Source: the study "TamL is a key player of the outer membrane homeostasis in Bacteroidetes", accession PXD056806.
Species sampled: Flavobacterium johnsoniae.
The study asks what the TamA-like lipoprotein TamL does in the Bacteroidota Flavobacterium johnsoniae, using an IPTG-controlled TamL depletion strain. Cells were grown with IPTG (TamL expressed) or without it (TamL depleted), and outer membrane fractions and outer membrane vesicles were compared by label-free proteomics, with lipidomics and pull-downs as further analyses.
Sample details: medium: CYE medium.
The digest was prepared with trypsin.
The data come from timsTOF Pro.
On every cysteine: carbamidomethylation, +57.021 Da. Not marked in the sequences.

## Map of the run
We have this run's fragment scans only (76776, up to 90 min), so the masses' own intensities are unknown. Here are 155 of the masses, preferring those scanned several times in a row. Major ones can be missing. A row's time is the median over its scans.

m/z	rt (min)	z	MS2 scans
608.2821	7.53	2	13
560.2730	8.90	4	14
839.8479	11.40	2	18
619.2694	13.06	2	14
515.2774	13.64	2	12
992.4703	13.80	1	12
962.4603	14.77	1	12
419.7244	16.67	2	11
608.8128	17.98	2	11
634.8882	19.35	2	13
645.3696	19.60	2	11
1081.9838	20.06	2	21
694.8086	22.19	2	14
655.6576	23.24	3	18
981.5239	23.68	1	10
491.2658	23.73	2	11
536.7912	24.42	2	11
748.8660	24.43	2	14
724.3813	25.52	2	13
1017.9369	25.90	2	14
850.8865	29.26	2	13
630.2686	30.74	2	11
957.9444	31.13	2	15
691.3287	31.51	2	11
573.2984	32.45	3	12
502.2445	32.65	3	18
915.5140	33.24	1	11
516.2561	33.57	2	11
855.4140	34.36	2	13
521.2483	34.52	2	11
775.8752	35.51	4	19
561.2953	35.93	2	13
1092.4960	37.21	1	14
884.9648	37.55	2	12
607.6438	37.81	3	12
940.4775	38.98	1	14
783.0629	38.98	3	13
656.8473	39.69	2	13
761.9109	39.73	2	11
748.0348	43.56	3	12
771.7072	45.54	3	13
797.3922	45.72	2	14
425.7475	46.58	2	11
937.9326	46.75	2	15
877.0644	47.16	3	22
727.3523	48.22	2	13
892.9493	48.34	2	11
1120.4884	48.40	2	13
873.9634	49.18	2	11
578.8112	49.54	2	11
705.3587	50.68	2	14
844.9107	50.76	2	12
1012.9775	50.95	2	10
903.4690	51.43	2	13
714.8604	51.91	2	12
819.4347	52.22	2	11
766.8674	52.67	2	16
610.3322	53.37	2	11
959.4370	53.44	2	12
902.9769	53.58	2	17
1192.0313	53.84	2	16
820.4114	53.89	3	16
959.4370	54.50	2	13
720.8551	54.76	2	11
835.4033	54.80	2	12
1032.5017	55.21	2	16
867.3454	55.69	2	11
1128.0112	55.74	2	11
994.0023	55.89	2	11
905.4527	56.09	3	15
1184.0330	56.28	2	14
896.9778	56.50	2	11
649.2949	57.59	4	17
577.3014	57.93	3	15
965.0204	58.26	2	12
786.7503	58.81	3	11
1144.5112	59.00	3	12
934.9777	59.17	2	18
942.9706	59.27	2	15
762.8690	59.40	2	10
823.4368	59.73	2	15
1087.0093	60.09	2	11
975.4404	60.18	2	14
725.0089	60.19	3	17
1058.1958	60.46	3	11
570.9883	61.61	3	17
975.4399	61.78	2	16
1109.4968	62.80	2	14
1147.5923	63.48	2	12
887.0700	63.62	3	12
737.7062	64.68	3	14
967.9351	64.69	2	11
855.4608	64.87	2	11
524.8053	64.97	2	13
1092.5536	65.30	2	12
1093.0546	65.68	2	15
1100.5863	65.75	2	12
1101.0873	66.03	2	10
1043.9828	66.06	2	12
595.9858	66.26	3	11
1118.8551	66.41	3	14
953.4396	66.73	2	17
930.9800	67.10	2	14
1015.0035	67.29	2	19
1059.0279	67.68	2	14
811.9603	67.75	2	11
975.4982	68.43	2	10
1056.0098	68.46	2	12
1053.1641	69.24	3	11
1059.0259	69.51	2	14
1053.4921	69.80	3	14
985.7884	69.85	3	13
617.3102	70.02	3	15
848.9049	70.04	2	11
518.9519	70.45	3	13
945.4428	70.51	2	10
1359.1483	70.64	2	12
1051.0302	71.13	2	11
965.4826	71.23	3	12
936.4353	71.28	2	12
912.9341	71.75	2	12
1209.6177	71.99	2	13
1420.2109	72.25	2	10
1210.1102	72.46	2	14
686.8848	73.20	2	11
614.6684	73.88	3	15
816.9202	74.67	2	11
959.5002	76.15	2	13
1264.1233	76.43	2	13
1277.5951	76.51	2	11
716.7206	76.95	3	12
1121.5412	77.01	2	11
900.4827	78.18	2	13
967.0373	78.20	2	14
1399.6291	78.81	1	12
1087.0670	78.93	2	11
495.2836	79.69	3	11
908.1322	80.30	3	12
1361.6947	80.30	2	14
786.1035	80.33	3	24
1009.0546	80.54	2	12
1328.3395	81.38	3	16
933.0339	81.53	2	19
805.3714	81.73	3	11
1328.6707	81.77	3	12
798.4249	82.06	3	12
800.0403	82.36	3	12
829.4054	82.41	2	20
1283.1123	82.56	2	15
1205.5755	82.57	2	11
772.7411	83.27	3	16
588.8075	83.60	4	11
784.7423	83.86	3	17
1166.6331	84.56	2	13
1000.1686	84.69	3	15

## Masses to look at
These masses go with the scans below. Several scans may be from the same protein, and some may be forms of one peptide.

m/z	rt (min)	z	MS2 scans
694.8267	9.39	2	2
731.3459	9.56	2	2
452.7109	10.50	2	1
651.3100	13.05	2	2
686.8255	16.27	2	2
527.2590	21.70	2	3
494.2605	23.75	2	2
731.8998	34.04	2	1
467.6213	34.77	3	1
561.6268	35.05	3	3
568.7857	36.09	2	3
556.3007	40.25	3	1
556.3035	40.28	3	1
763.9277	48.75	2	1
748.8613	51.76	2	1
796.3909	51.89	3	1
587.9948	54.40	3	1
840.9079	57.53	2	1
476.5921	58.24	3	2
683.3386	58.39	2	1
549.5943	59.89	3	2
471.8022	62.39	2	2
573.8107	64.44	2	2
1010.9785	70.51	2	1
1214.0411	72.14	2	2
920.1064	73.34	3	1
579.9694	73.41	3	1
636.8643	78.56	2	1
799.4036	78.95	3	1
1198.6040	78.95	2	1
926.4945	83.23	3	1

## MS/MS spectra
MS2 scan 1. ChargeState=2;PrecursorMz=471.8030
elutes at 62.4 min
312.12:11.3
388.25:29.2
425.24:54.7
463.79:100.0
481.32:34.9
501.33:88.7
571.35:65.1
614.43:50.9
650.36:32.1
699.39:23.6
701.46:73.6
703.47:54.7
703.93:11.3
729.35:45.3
Ion assignments: y4 at 388.25 | y5 at 501.33 | y6 at 614.43 | y7 at 701.46 | b4-NH3 at 425.24
Proposed peptides:
1) QLSLLLAGK (0.99)
From: Acyl-CoA hydrolase (SAMN05444388_108166, A0A1M6PQ56)

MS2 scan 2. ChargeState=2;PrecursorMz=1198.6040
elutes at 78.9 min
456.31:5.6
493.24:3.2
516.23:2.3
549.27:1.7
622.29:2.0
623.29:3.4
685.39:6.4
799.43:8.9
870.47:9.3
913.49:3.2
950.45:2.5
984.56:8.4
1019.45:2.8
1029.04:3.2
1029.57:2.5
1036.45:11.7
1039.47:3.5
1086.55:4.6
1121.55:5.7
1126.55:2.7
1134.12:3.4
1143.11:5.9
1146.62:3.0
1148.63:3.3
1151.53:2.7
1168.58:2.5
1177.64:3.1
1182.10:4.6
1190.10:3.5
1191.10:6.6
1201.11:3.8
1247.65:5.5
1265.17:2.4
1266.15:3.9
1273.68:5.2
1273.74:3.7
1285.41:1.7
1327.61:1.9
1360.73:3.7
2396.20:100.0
Ion assignments: y4 at 456.31 | y6 at 685.39 | y7 at 799.43 | y8 at 870.47 | y10 at 1146.62 | y11 at 1247.65 | y12 at 1360.73 | b6 at 622.29 | b10 at 1036.45 | parent-NH3++ at 1190.10 | parent at 2396.20
Proposed peptides:
1) TGQYATGEEVLTYLANDNPIVK (0.90)
From: DNA polymerase I (polA, A5FJH6)

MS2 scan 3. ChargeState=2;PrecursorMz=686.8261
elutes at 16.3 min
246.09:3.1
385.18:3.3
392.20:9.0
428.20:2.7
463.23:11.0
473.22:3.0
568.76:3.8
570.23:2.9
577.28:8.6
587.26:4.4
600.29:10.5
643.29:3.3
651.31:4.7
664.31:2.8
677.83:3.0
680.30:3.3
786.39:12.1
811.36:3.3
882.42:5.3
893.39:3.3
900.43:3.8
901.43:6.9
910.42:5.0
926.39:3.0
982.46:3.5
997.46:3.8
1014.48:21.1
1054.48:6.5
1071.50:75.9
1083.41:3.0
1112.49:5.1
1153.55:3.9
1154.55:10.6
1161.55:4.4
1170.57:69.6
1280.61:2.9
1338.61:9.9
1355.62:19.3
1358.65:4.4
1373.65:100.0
Ion assignments: y3 at 392.20 | y4 at 463.23 | y5 at 600.29 | y7 at 786.39 | y8 at 900.43 | y9 at 1014.48 | y10 at 1071.50 | y11 at 1170.57 | y12++ at 651.31 | b5 at 473.22 | b6 at 587.26 | b9 at 910.42 | b11 at 1112.49 | y7-NH3++ at 385.18 | y8-H2O at 882.42 | y9-NH3 at 997.46 | y10-NH3 at 1054.48 | y11-NH3 at 1153.55 | y11-NH3++ at 577.28 | b6-NH3 at 570.23 | b9-NH3 at 893.39 | parent-H2O++ at 677.83 | MN internal at 246.09
Proposed peptides:
1) AMVGNNVSHAMNK (0.99)
From: Large ribosomal subunit protein bL28 (rpmB, A5F9Z1)

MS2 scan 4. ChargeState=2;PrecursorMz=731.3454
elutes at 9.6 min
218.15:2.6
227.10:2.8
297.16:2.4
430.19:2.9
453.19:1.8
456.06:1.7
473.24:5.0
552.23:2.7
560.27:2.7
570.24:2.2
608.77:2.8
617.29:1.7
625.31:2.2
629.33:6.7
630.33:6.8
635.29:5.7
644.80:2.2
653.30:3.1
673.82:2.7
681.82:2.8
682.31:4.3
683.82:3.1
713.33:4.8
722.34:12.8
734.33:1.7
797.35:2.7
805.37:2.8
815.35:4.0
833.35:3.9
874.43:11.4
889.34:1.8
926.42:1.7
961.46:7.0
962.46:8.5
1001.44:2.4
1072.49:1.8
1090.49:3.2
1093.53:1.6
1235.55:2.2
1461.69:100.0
Ion assignments: y2 at 218.15 | y6 at 629.33 | y9 at 874.43 | y10 at 961.46 | y11 at 1090.49 | y14++ at 653.30 | y15++ at 681.82 | b10 at 833.35 | b12 at 1001.44 | y11-H2O at 1072.49 | y13-H2O++ at 608.77 | b10-H2O at 815.35 | a10 at 805.37 | parent-H2O++ at 722.34 | parent at 1461.69 | PAQ internal at 297.16 | y10 isotope at 962.46
Proposed peptides:
1) VGAGSESGSTPAQDAK (0.99)
From: DNA polymerase I (polA, A5FJH6)

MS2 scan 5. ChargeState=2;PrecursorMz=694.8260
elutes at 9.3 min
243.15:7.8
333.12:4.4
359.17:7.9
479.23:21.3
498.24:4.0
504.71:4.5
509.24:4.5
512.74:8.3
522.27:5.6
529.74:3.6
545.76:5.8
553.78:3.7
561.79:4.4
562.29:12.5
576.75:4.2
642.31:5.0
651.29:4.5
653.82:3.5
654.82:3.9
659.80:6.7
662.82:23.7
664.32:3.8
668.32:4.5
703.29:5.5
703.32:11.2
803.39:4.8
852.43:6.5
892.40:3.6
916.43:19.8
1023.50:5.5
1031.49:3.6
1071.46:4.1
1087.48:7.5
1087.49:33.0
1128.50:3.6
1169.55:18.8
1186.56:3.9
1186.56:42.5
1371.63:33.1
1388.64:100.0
Against scan 3, the neutral mass is about 16.00 Da heavier. Shifted by that mass: that scan's b11 to 1128.50, y4 to 479.23, y8 to 916.43, y10 to 1087.49, y11 to 1186.56.
Ion assignments: y4 at 479.23 | y6 at 703.32 | y8 at 916.43 | y10 at 1087.49 | y11 at 1186.56 | b4 at 359.17 | b11 at 1128.50 | y2-H2O at 243.15 | y8-CH4SO at 852.43 | y11-NH3 at 1169.55 | b7-H2O at 668.32 | b9-H2O at 892.40 | parent-CH4SO++ at 662.82 | parent at 1388.64
Proposed peptides:
1) AMVGNNVSHAM[+15.9949]NK (0.99)
From: Large ribosomal subunit protein bL28 (rpmB, A5F9Z1)

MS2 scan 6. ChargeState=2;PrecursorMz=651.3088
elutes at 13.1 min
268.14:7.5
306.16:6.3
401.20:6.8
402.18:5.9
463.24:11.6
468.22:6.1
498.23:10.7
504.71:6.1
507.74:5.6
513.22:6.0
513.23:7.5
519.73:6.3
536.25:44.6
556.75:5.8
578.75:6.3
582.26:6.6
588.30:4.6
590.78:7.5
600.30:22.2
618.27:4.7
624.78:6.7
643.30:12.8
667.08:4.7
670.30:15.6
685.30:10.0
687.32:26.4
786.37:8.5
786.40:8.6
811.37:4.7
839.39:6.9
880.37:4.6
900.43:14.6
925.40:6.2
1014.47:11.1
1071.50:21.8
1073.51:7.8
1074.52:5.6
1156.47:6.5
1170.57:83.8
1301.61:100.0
Against scan 3, the neutral mass is about 71.03 Da lighter. Shared peaks include scan 3's y4, y5, y7, y8, y9, y10 and y11. Moved by the same mass: that scan's b5 to 402.18 (b4 here), b9 to 839.39 (b8 here).
Ion assignments: y4 at 463.24 | y5 at 600.30 | y6 at 687.32 | y7 at 786.40 | y8 at 900.43 | y9 at 1014.47 | y9++ at 507.74 | y10 at 1071.50 | y10++ at 536.25 | y11 at 1170.57 | b4 at 402.18 | b8 at 839.39 | y6-NH3 at 670.30 | b7-NH3 at 685.30 | parent at 1301.61
Proposed peptides:
1) MVGNNVSHAMNK (0.99)
From: Large ribosomal subunit protein bL28 (rpmB, A5F9Z1)

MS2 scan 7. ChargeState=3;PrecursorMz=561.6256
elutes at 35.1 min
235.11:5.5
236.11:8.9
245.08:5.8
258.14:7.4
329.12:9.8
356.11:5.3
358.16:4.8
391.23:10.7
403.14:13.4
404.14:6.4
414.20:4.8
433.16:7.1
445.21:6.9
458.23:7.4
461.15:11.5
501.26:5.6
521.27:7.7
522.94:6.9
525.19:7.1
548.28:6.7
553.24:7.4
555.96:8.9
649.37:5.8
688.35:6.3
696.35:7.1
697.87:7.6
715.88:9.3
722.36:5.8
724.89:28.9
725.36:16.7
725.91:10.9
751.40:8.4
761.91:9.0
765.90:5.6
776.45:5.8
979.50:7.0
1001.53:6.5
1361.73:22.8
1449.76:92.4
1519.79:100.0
Ion assignments: y3 at 391.23 | y6 at 776.45 | y11 at 1361.73 | y12++ at 724.89 | y13 at 1519.79 | b2 at 235.11 | y12-H2O++ at 715.88 | y13-H2O++ at 751.40 | parent-NH3+++ at 555.96 | DEI internal at 358.16 | SEDE internal at 461.15
Proposed peptides:
1) YASEDEIVKKEPFK (0.90)
From: 4Fe-4S ferredoxin, iron-sulfur binding domain protein (Fjoh_2539, A5FGW2)

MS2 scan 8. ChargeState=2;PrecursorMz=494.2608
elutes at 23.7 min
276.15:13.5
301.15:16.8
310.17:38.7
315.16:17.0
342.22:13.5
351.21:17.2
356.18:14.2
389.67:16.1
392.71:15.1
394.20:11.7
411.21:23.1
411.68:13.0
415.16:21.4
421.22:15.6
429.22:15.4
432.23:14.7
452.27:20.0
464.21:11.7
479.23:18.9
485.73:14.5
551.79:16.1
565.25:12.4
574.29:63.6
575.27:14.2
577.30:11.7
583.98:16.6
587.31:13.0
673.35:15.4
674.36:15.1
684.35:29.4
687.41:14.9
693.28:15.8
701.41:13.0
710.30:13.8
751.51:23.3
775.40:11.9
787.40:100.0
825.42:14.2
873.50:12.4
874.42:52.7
Ion assignments: y2 at 310.17 | y4 at 574.29 | y5 at 673.35 | y6 at 787.40 | y6++ at 394.20 | y7 at 874.42 | b3 at 315.16 | b5 at 577.30 | SNVY internal at 464.21
Proposed peptides:
1) ISNVYTYK (0.99)
From: 4Fe-4S ferredoxin, iron-sulfur binding domain protein (Fjoh_2539, A5FGW2)

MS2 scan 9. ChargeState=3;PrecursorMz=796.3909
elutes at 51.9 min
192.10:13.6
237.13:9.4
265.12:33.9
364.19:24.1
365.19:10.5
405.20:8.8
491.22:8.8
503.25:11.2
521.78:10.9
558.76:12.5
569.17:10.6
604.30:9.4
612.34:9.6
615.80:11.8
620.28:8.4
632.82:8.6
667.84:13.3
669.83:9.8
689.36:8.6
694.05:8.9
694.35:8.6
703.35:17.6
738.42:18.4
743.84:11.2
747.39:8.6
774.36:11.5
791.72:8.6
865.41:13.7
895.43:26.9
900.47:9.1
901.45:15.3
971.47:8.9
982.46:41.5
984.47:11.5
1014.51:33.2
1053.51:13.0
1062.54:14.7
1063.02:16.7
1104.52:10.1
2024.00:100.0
Ion assignments: y4 at 405.20 | y8 at 895.43 | y9 at 982.46 | y10 at 1053.51 | y19 at 2024.00 | b2 at 265.12 | b3 at 364.19 | b12++ at 667.84 | b13++ at 703.35 | b13-H2O++ at 694.35 | a2 at 237.13
Proposed peptides:
1) TYVPAKENVFNAASTNQFSGNK (0.90)
From: Outer membrane protein beta-barrel domain-containing protein (Fjoh_0072, A5FNV8)

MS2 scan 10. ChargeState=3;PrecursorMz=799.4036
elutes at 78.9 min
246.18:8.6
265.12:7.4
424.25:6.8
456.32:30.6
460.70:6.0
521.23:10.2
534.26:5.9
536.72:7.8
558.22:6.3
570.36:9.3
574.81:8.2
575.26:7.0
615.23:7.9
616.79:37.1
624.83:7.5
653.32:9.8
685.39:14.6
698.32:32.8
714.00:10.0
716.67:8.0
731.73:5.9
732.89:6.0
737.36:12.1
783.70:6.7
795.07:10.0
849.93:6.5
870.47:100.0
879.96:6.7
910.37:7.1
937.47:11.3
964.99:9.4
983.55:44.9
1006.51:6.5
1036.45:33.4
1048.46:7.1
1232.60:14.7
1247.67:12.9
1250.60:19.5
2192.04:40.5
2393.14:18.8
Same neutral mass as scan 2, in a different charge state and at about the same time. Recurring here: scan 2's b10, y4, y6, y8 and y11.
Ion assignments: y2 at 246.18 | y4 at 456.32 | y5 at 570.36 | y6 at 685.39 | y8 at 870.47 | y9 at 983.55 | y11 at 1247.67 | b5 at 521.23 | b10 at 1036.45 | b12 at 1250.60 | y18-H2O++ at 964.99 | b12-H2O at 1232.60 | TY internal at 265.12 | NPIV internal at 424.25
Proposed peptides:
1) TGQYATGEEVLTYLANDNPIVK (0.90)
From: DNA polymerase I (polA, A5FJH6)

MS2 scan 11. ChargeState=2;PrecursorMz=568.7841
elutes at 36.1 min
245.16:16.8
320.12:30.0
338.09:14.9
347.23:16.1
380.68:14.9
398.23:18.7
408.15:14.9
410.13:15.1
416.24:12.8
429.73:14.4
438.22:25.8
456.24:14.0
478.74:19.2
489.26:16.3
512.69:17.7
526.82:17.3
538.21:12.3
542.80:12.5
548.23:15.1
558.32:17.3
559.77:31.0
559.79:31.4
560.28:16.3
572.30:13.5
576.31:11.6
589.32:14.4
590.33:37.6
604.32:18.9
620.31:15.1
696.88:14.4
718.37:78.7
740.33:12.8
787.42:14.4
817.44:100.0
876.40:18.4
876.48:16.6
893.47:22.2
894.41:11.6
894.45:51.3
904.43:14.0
Ion assignments: y3 at 347.23 | y5 at 589.32 | y6 at 718.37 | y7 at 817.44 | b3 at 320.12 | b5 at 548.23 | y5-NH3 at 572.30 | parent-H2O++ at 559.77
Proposed peptides:
1) DGFVENQLSK (0.90)
From: GSCFA domain-containing protein (Fjoh_1897, A5FIN8)

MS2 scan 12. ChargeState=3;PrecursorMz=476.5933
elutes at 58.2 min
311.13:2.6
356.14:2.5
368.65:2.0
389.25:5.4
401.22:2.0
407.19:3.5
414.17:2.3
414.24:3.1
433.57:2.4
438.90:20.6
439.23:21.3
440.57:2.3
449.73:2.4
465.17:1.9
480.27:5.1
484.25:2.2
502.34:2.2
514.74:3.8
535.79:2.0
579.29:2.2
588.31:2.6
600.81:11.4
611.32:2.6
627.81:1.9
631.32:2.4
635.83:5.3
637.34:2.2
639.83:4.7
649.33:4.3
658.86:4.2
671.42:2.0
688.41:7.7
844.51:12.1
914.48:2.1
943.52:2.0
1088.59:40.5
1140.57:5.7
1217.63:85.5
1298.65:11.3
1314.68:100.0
Ion assignments: y3 at 389.25 | y4 at 502.34 | y5 at 688.41 | y6 at 844.51 | y7++ at 480.27 | y8 at 1088.59 | y9 at 1217.63 | y10 at 1314.68 | y10+++ at 438.90 | b9 at 1140.57 | y6-NH3++ at 414.24 | y8-H2O++ at 535.79 | y9-NH3++ at 600.81 | y10-NH3++ at 649.33 | PEE internal at 356.14 | WIT internal at 401.22 | y10+++ isotope at 439.23
Proposed peptides:
1) LPEEDRWITLR (0.99)
From: Large ribosomal subunit protein bL28 (rpmB, A5F9Z1)

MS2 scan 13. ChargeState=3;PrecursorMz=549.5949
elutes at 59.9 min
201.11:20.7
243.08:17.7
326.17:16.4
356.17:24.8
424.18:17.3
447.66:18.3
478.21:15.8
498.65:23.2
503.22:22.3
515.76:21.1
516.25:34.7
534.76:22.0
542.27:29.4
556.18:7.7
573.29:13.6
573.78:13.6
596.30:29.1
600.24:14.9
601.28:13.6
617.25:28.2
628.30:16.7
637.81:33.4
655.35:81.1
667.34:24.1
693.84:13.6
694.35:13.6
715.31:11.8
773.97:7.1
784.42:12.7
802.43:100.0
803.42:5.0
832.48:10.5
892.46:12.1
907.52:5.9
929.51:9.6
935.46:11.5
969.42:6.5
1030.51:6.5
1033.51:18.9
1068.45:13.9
Ion assignments: y4 at 542.27 | y5 at 655.35 | y8 at 1030.51 | y8++ at 515.76 | y11++ at 693.84 | b4 at 503.22 | b5 at 617.25 | y10-H2O++ at 628.30 | b2-H2O at 243.08 | b3-H2O at 356.17 | b5-NH3 at 600.24 | y11++ isotope at 694.35
Proposed peptides:
1) EMIENPMFIETHR (0.99)
From: Predicted dehydrogenase (SAMN05444388_104131, A0A1M5MCV3)

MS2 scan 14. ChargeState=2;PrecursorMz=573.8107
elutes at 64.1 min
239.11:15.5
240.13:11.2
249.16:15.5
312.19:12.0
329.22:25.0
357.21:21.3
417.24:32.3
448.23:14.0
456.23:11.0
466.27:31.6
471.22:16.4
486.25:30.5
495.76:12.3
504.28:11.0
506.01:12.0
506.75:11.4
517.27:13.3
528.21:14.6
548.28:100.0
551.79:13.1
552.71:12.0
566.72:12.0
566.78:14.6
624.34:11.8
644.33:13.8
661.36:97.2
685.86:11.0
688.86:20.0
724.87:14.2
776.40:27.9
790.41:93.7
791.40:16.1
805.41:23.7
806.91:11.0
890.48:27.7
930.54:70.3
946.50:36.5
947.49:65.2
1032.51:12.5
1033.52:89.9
Ion assignments: y4 at 548.28 | y5 at 661.36 | y6 at 790.41 | y8 at 946.50 | y9 at 1033.52 | y9++ at 517.27 | b4 at 357.21 | b5 at 486.25 | y5-NH3 at 644.33 | b3-H2O at 240.13 | a4 at 329.22
Proposed peptides:
1) ISGVEIPFER (0.99)
From: GlcNAc-PI de-N-acetylase (SAMN05444388_11021, A0A1M5SIW9)

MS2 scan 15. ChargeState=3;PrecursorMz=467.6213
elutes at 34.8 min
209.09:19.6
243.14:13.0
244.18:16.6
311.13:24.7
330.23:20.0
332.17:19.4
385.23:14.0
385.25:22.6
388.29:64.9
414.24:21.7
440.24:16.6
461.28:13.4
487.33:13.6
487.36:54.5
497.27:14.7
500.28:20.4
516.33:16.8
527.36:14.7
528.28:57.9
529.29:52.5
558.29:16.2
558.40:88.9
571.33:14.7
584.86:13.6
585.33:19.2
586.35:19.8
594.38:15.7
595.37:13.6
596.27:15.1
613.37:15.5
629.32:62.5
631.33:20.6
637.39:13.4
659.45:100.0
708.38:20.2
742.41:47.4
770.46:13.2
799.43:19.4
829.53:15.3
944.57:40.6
Ion assignments: y3 at 388.29 | y4 at 487.36 | y4++ at 244.18 | y5 at 558.40 | y6 at 659.45 | y6++ at 330.23 | y8 at 829.53 | y9 at 944.57 | b6 at 629.32 | b7 at 742.41 | y11-H2O++ at 584.86 | b4-NH3 at 440.24 | NK internal at 243.14 | KN[+0.9840]GI internal at 414.24
Proposed peptides:
1) TINKN[+0.9840]GITAVLKK (0.98)
From: Large ribosomal subunit protein bL28 (rpmB, A5F9Z1)

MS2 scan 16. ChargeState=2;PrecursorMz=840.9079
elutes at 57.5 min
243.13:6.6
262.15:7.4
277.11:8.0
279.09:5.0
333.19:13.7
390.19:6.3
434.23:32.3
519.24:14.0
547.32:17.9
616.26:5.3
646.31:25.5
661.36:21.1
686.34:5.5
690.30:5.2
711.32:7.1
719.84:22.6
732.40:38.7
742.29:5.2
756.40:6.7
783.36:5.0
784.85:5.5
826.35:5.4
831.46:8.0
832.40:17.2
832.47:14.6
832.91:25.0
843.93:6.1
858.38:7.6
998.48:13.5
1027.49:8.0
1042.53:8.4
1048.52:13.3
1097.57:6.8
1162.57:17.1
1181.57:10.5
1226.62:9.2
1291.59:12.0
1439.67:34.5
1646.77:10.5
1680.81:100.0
Ion assignments: y2 at 262.15 | y3 at 333.19 | y4 at 434.23 | y5 at 547.32 | y6 at 661.36 | y7 at 732.40 | y8 at 831.46 | y10 at 1048.52 | y11 at 1162.57 | y12 at 1291.59 | y12++ at 646.31 | y13++ at 719.84 | b2 at 243.13 | b4 at 519.24 | b6 at 690.30 | y13-NH3++ at 711.32 | b5-NH3 at 616.26 | parent-NH3++ at 832.40 | parent at 1680.81 | parent-NH3++ isotope at 832.91
Proposed peptides:
1) IEFENGCVANLTASR (0.99)
From: Predicted dehydrogenase (SAMN05444388_104131, A0A1M5MCV3)

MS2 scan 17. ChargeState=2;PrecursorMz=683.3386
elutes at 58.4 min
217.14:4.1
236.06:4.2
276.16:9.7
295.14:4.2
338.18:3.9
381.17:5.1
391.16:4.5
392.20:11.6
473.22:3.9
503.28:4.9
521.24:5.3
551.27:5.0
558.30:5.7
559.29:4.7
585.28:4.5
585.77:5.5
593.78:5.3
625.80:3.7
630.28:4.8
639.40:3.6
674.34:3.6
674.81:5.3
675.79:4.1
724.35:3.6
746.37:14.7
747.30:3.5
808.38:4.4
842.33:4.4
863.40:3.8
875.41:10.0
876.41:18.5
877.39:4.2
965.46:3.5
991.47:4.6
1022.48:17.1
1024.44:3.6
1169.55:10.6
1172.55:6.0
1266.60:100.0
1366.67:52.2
Ion assignments: y2 at 276.16 | y4 at 503.28 | y6 at 746.37 | y7 at 875.41 | y8 at 1022.48 | y9 at 1169.55 | y9++ at 585.28 | y10 at 1266.60 | b7 at 863.40 | parent-H2O++ at 674.34 | parent-NH3++ at 674.81 | FEN internal at 391.16 | PFF internal at 392.20 | PFFE internal at 521.24
Proposed peptides:
1) VPFFENENIEK (0.99)
From: DNA polymerase I (polA, A5FJH6)

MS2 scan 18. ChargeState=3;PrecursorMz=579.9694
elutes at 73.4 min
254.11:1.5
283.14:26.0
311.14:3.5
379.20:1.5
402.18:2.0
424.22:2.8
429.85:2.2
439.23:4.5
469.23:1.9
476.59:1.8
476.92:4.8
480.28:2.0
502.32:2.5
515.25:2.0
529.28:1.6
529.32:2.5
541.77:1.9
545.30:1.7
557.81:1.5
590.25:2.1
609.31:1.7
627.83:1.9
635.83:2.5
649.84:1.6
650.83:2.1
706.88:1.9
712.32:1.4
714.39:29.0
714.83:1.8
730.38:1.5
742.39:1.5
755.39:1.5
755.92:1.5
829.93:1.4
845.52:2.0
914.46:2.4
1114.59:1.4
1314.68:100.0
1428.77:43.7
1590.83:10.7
Ion assignments: y7++ at 480.28 | y9++ at 609.31 | y10 at 1314.68 | y11++ at 714.39 | y12 at 1590.83 | b2 at 311.14 | b3 at 424.22 | a2 at 283.14 | LPEE internal at 469.23
Proposed peptides:
1) FYLPEEDRWITLR (0.90)
From: Large ribosomal subunit protein bL28 (rpmB, A5F9Z1)

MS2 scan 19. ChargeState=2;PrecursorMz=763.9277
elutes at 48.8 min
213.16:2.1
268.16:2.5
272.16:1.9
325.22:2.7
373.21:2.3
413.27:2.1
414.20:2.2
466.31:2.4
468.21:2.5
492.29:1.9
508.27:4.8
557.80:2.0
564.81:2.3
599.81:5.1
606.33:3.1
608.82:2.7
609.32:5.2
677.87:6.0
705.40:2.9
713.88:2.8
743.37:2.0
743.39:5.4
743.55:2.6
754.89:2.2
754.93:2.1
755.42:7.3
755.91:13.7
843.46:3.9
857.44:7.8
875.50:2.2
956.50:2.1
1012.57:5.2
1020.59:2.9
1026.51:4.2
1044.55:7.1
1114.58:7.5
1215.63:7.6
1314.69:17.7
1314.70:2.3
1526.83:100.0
Ion assignments: y5 at 606.33 | y6 at 743.39 | y7 at 857.44 | y8 at 956.50 | y10 at 1114.58 | y10++ at 557.80 | y11 at 1215.63 | y12 at 1314.69 | b2 at 213.16 | b4 at 413.27 | b10 at 1020.59 | y9-NH3 at 1026.51 | y11-NH3++ at 599.81 | b5-H2O at 466.31 | parent-H2O++ at 754.93 | parent-NH3++ at 755.42 | VTA internal at 272.16
Proposed peptides:
1) IVVTASVNHVAFNR (0.99)
From: Acyl-CoA hydrolase (SAMN05444388_108166, A0A1M6PQ56)

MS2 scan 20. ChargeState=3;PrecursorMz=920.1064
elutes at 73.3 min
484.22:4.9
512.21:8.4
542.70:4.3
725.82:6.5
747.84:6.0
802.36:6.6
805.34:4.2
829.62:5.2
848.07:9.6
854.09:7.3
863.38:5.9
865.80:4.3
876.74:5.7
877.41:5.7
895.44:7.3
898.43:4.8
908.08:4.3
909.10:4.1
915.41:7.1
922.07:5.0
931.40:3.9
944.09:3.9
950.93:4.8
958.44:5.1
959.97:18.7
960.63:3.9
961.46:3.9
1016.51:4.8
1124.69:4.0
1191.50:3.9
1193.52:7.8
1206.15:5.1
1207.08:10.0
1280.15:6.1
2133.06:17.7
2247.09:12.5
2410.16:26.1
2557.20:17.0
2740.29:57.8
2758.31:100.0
Ion assignments: y16++ at 895.44 | y17++ at 959.97 | y18++ at 1016.51 | y19 at 2133.06 | y20 at 2247.09 | y21 at 2410.16 | y22 at 2557.20 | b4 at 512.21 | b12++ at 725.82 | parent at 2758.31
Proposed peptides:
1) NSFYNTLENTEHSYQTVQGDLGIK (0.90)
From: DNA polymerase I (polA, A5FJH6)

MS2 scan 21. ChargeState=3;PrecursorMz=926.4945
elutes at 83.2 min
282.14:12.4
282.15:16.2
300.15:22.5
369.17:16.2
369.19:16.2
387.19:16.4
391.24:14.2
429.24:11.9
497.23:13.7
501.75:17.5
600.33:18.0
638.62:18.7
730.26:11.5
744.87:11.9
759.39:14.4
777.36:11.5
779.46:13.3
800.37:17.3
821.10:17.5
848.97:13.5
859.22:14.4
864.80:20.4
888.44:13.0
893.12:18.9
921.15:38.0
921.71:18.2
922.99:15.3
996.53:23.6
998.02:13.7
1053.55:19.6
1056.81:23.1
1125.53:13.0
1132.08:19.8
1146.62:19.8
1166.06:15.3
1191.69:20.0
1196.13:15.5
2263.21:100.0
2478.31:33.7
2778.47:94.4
Ion assignments: y10 at 1146.62 | y16++ at 922.99 | y17++ at 996.53 | y20 at 2263.21 | y21++ at 1196.13 | y22 at 2478.31 | b3 at 300.15 | b4 at 387.19 | b3-H2O at 282.14 | b5-H2O at 497.23
Proposed peptides:
1) EGISQGTLFIEIDEVLLESDKTNVK (0.90)
From: 4Fe-4S ferredoxin, iron-sulfur binding domain protein (Fjoh_2539, A5FGW2)

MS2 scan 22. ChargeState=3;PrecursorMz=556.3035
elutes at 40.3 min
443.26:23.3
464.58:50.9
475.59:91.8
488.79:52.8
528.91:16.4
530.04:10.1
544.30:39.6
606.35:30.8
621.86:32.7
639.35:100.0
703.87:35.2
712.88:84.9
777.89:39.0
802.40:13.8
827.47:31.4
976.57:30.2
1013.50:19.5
Ion assignments: y5 at 606.35 | y8 at 976.57 | y8++ at 488.79 | y11++ at 639.35 | y12++ at 712.88 | y12+++ at 475.59 | y9-H2O++ at 544.30 | y12-H2O++ at 703.87
Proposed peptides:
1) EIFTAELEKTETKK (0.90)
From: DNA polymerase I (polA, A5FJH6)

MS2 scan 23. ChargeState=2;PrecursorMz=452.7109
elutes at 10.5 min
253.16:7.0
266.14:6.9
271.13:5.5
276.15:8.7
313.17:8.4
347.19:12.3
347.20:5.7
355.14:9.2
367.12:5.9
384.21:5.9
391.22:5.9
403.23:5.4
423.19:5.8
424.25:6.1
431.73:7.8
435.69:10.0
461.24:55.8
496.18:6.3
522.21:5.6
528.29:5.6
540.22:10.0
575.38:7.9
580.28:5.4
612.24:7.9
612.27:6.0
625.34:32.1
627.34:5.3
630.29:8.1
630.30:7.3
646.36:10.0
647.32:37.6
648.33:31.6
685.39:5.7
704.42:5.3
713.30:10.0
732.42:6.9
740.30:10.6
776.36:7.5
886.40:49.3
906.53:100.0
Ion assignments: y2 at 276.15 | y3 at 347.19 | y4 at 461.24 | y5 at 647.32 | y6 at 776.36 | y5-NH3 at 630.29 | b4-H2O at 540.22 | b5-NH3 at 612.24 | b6-H2O at 740.30
Proposed peptides:
1) QEWNAEK (0.99)
From: 4Fe-4S ferredoxin, iron-sulfur binding domain protein (Fjoh_2539, A5FGW2)

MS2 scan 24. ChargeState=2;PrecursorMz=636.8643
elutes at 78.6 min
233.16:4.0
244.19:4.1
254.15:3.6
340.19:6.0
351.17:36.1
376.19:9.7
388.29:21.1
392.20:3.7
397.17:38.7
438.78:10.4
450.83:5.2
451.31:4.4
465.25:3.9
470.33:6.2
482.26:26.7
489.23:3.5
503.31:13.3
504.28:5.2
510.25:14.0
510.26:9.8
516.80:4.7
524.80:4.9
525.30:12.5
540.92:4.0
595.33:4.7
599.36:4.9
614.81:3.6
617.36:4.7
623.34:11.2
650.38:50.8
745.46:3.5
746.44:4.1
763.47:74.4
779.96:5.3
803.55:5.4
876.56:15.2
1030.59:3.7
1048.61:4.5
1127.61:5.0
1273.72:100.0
Ion assignments: y3 at 388.29 | y4 at 503.31 | y5 at 650.38 | y6 at 763.47 | y7 at 876.56 | y7++ at 438.78 | y9 at 1048.61 | y9++ at 524.80 | b4 at 397.17 | b5 at 510.26 | b6 at 623.34 | y6-H2O at 745.46 | y6-NH3 at 746.44 | y9-H2O at 1030.59 | a3 at 254.15 | a5 at 482.26 | LFD internal at 376.19 | LFDK internal at 504.28
Proposed peptides:
1) [-17.0265]-QLGDILFDKLK (0.99)
From: DNA polymerase I (polA, A5FJH6)

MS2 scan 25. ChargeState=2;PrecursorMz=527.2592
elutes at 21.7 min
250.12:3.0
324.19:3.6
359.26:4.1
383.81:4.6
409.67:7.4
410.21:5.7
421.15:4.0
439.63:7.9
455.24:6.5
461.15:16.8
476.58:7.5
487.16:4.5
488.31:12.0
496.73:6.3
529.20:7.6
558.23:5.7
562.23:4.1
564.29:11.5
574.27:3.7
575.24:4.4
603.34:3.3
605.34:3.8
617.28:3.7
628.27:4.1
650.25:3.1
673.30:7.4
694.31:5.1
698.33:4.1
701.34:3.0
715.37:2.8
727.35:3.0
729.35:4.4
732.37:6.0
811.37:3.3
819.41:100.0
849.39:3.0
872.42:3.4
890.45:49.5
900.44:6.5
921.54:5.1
Relative to scan 7, the neutral mass is about 629.35 Da lighter. Moved by the same mass, divided by the ion's charge: that scan's y11 to 732.37 (y6 here), y12++ to 410.21 (y7++ here), y13 to 890.45 (y8 here).
Ion assignments: y3 at 359.26 | y4 at 488.31 | y5 at 603.34 | y6 at 732.37 | y7 at 819.41 | y7++ at 410.21 | y8 at 890.45 | y8-H2O at 872.42 | SEDE internal at 461.15
Proposed peptides:
1) YASEDEIVK (0.99)
From: 4Fe-4S ferredoxin, iron-sulfur binding domain protein (Fjoh_2539, A5FGW2)

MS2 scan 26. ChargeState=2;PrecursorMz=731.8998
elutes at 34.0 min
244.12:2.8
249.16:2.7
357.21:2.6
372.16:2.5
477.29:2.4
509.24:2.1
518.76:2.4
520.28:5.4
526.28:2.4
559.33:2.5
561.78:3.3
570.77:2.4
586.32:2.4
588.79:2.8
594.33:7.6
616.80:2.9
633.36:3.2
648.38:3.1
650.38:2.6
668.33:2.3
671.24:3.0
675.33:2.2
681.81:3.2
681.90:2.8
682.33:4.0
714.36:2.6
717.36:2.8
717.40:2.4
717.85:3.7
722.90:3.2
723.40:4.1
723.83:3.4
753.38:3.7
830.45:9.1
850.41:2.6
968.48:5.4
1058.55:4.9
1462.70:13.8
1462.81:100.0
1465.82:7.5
Ion assignments: y8 at 830.45 | y10 at 1058.55 | y12++ at 650.38 | b4 at 520.28 | b5 at 633.36 | a2 at 249.16 | parent-H2O++ at 722.90 | parent-NH3++ at 723.40 | parent at 1462.81
Proposed peptides:
1) YLKDINSANAVVR (0.90)
From: DNA polymerase I (polA, A5FJH6)

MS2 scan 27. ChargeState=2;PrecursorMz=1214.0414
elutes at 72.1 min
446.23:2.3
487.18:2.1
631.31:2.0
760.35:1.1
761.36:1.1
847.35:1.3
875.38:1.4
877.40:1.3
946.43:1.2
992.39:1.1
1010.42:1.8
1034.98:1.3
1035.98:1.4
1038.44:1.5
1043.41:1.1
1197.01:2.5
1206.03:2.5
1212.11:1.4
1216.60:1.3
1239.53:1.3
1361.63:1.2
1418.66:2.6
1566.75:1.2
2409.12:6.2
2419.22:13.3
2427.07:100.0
Ion assignments: y4 at 446.23 | y6 at 631.31 | y7 at 760.35 | y8 at 875.38 | y14 at 1361.63 | y15 at 1418.66 | y20++ at 1034.98 | b4 at 487.18 | b8-NH3 at 992.39 | parent at 2427.07
Proposed peptides:
1) NEDQFDLFGGGGTTLDENAEAAR (0.90)
From: DNA polymerase I (polA, A5FJH6)

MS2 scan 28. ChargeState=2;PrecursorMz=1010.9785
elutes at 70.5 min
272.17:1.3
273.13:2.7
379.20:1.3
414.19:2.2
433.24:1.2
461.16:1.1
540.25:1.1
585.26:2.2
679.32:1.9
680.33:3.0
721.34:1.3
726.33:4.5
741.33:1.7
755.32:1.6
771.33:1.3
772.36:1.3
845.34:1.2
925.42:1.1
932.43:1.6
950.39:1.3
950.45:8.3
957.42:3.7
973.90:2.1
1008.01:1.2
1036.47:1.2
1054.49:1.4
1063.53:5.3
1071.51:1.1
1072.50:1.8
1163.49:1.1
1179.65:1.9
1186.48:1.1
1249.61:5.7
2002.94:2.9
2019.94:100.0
Ion assignments: nothing assigned
Proposed peptides: none found
Some peaks fit a peptide that may have been co-isolated: IGENGNWWIDGVDTGTSAK [z=2] - b6 at 585.26 | y10 at 950.45 | b8 at 957.42 | y11 at 1063.53 | y12 at 1249.61

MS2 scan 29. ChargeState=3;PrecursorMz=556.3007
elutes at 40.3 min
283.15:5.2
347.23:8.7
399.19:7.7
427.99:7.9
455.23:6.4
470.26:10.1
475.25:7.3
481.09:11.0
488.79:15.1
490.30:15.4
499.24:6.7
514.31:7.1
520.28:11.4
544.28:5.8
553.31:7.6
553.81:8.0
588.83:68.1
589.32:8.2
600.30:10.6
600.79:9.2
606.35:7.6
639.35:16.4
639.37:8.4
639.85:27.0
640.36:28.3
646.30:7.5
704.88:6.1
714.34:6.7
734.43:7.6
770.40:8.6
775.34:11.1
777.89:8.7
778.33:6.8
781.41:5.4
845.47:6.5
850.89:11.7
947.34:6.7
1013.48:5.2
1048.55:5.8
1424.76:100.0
The same precursor as scan 22 and at about the same time. The peaks in common include that scan's y5, y8++ and y11++.
Ion assignments: y5 at 606.35 | y6 at 734.43 | y8++ at 488.79 | y9++ at 553.31 | y10++ at 588.83 | y11++ at 639.35 | y12 at 1424.76 | y5-NH3 at 589.32 | y7-H2O at 845.47 | b5-H2O at 544.28
Proposed peptides:
1) EIFTAELEKTETKK (0.99)
From: DNA polymerase I (polA, A5FJH6)

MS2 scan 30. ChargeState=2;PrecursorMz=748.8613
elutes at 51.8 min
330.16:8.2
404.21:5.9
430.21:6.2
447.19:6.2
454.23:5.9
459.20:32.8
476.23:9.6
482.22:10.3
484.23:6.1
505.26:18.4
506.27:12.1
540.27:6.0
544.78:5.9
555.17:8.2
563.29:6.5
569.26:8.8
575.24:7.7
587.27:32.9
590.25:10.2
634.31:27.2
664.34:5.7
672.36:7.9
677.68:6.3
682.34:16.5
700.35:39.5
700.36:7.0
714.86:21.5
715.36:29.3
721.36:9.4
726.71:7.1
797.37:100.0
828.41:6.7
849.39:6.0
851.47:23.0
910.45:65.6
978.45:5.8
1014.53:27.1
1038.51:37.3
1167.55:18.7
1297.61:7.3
Ion assignments: y4 at 404.21 | y5 at 505.26 | y6 at 634.31 | y7 at 797.37 | y8 at 910.45 | y9 at 1038.51 | y10 at 1167.55 | b3 at 330.16 | b4 at 459.20 | b5 at 587.27 | b6 at 700.35 | b5-H2O at 569.26 | b6-H2O at 682.34 | a6 at 672.36
Proposed peptides:
1) SLEEQIYETAGEK (0.99)
From: DNA polymerase I (polA, A5FJH6)

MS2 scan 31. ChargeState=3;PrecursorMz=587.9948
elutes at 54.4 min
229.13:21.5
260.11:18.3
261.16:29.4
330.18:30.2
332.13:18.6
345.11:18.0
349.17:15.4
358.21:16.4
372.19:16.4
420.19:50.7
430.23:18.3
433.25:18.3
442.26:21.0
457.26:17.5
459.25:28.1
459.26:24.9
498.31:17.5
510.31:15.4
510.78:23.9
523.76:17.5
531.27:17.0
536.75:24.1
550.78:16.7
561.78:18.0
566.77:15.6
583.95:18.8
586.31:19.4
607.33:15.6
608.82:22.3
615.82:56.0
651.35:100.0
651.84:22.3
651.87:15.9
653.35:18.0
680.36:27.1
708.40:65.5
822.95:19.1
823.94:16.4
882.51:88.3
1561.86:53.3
Ion assignments: y2 at 261.16 | y3 at 358.21 | y4 at 459.25 | y8 at 882.51 | y11++ at 615.82 | y12++ at 651.35 | y14 at 1561.86 | y8-NH3++ at 433.25 | y11-NH3++ at 607.33 | y15-H2O++ at 822.95 | b3-H2O at 330.18
Proposed peptides:
1) VTFLAPNHPVLNTPNK (0.90)
From: GlcNAc-PI de-N-acetylase (SAMN05444388_11021, A0A1M5SIW9)

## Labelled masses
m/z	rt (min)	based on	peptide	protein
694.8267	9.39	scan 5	AMVGNNVSHAM[+15.9949]NK	rpmB
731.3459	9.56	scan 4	VGAGSESGSTPAQDAK	polA
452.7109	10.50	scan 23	QEWNAEK	4Fe-4S ferredoxin, iron-sulfur binding domain protein (A5FGW2)
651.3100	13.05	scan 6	MVGNNVSHAMNK	rpmB
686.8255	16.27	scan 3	AMVGNNVSHAMNK	rpmB
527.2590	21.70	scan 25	YASEDEIVK	4Fe-4S ferredoxin, iron-sulfur binding domain protein (A5FGW2)
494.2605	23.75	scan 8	ISNVYTYK	4Fe-4S ferredoxin, iron-sulfur binding domain protein (A5FGW2)
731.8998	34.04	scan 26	YLKDINSANAVVR	polA
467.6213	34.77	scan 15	TINKN[+0.9840]GITAVLKK	rpmB
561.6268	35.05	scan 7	YASEDEIVKKEPFK	4Fe-4S ferredoxin, iron-sulfur binding domain protein (A5FGW2)
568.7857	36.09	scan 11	DGFVENQLSK	GSCFA domain-containing protein (A5FIN8)
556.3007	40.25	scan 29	EIFTAELEKTETKK	polA
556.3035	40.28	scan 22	EIFTAELEKTETKK	polA
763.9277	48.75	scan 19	IVVTASVNHVAFNR	Acyl-CoA hydrolase (A0A1M6PQ56)
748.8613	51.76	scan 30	SLEEQIYETAGEK	polA
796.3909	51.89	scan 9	TYVPAKENVFNAASTNQFSGNK	Outer membrane protein beta-barrel domain-containing protein (A5FNV8)
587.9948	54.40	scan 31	VTFLAPNHPVLNTPNK	GlcNAc-PI de-N-acetylase (A0A1M5SIW9)
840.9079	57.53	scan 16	IEFENGCVANLTASR	Predicted dehydrogenase (A0A1M5MCV3)
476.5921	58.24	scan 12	LPEEDRWITLR	rpmB
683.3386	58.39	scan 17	VPFFENENIEK	polA
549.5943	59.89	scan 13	EMIENPMFIETHR	Predicted dehydrogenase (A0A1M5MCV3)
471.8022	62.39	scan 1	QLSLLLAGK	Acyl-CoA hydrolase (A0A1M6PQ56)
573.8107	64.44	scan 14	ISGVEIPFER	GlcNAc-PI de-N-acetylase (A0A1M5SIW9)
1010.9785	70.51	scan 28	unassigned	-
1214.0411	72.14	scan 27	NEDQFDLFGGGGTTLDENAEAAR	polA
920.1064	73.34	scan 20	NSFYNTLENTEHSYQTVQGDLGIK	polA
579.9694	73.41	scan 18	FYLPEEDRWITLR	rpmB
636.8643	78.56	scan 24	[-17.0265]-QLGDILFDKLK	polA
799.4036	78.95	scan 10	TGQYATGEEVLTYLANDNPIVK	polA
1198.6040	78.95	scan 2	TGQYATGEEVLTYLANDNPIVK	polA
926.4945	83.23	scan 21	EGISQGTLFIEIDEVLLESDKTNVK	4Fe-4S ferredoxin, iron-sulfur binding domain protein (A5FGW2)

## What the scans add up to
- Scans 1 and 19: 2 peptides of Acyl-CoA hydrolase (SAMN05444388_108166, A0A1M6PQ56). These scans cover residues 52-65 and 147-155 of its 169 residues.
- Scans 2, 4, 10, 17, 20, 22, 24, 26, 27, 29 and 30: 9 peptides of DNA polymerase I (polA, A5FJH6). These scans cover residues 295-310, 319-365, 425-435, 529-542, 583-595, 603-613, 624-645 and 845-857 of its 949 residues.
- Scans 3, 5, 6, 12, 15 and 18: 5 peptides of Large ribosomal subunit protein bL28 (rpmB, A5F9Z1). These scans cover residues 12-24, 38-50 and 58-70 of its 78 residues.
- Scans 7, 8, 21, 23 and 25: 5 peptides of 4Fe-4S ferredoxin, iron-sulfur binding domain protein (Fjoh_2539, A5FGW2). These scans cover residues 144-150, 320-333, 381-388 and 424-448 of its 472 residues.
- Scans 13 and 16: 2 peptides of Predicted dehydrogenase (SAMN05444388_104131, A0A1M5MCV3). These scans cover residues 131-143 and 198-212 of its 321 residues.
- Scans 14 and 31: 2 peptides of GlcNAc-PI de-N-acetylase (SAMN05444388_11021, A0A1M5SIW9). These scans cover residues 472-481 and 734-749 of its 843 residues.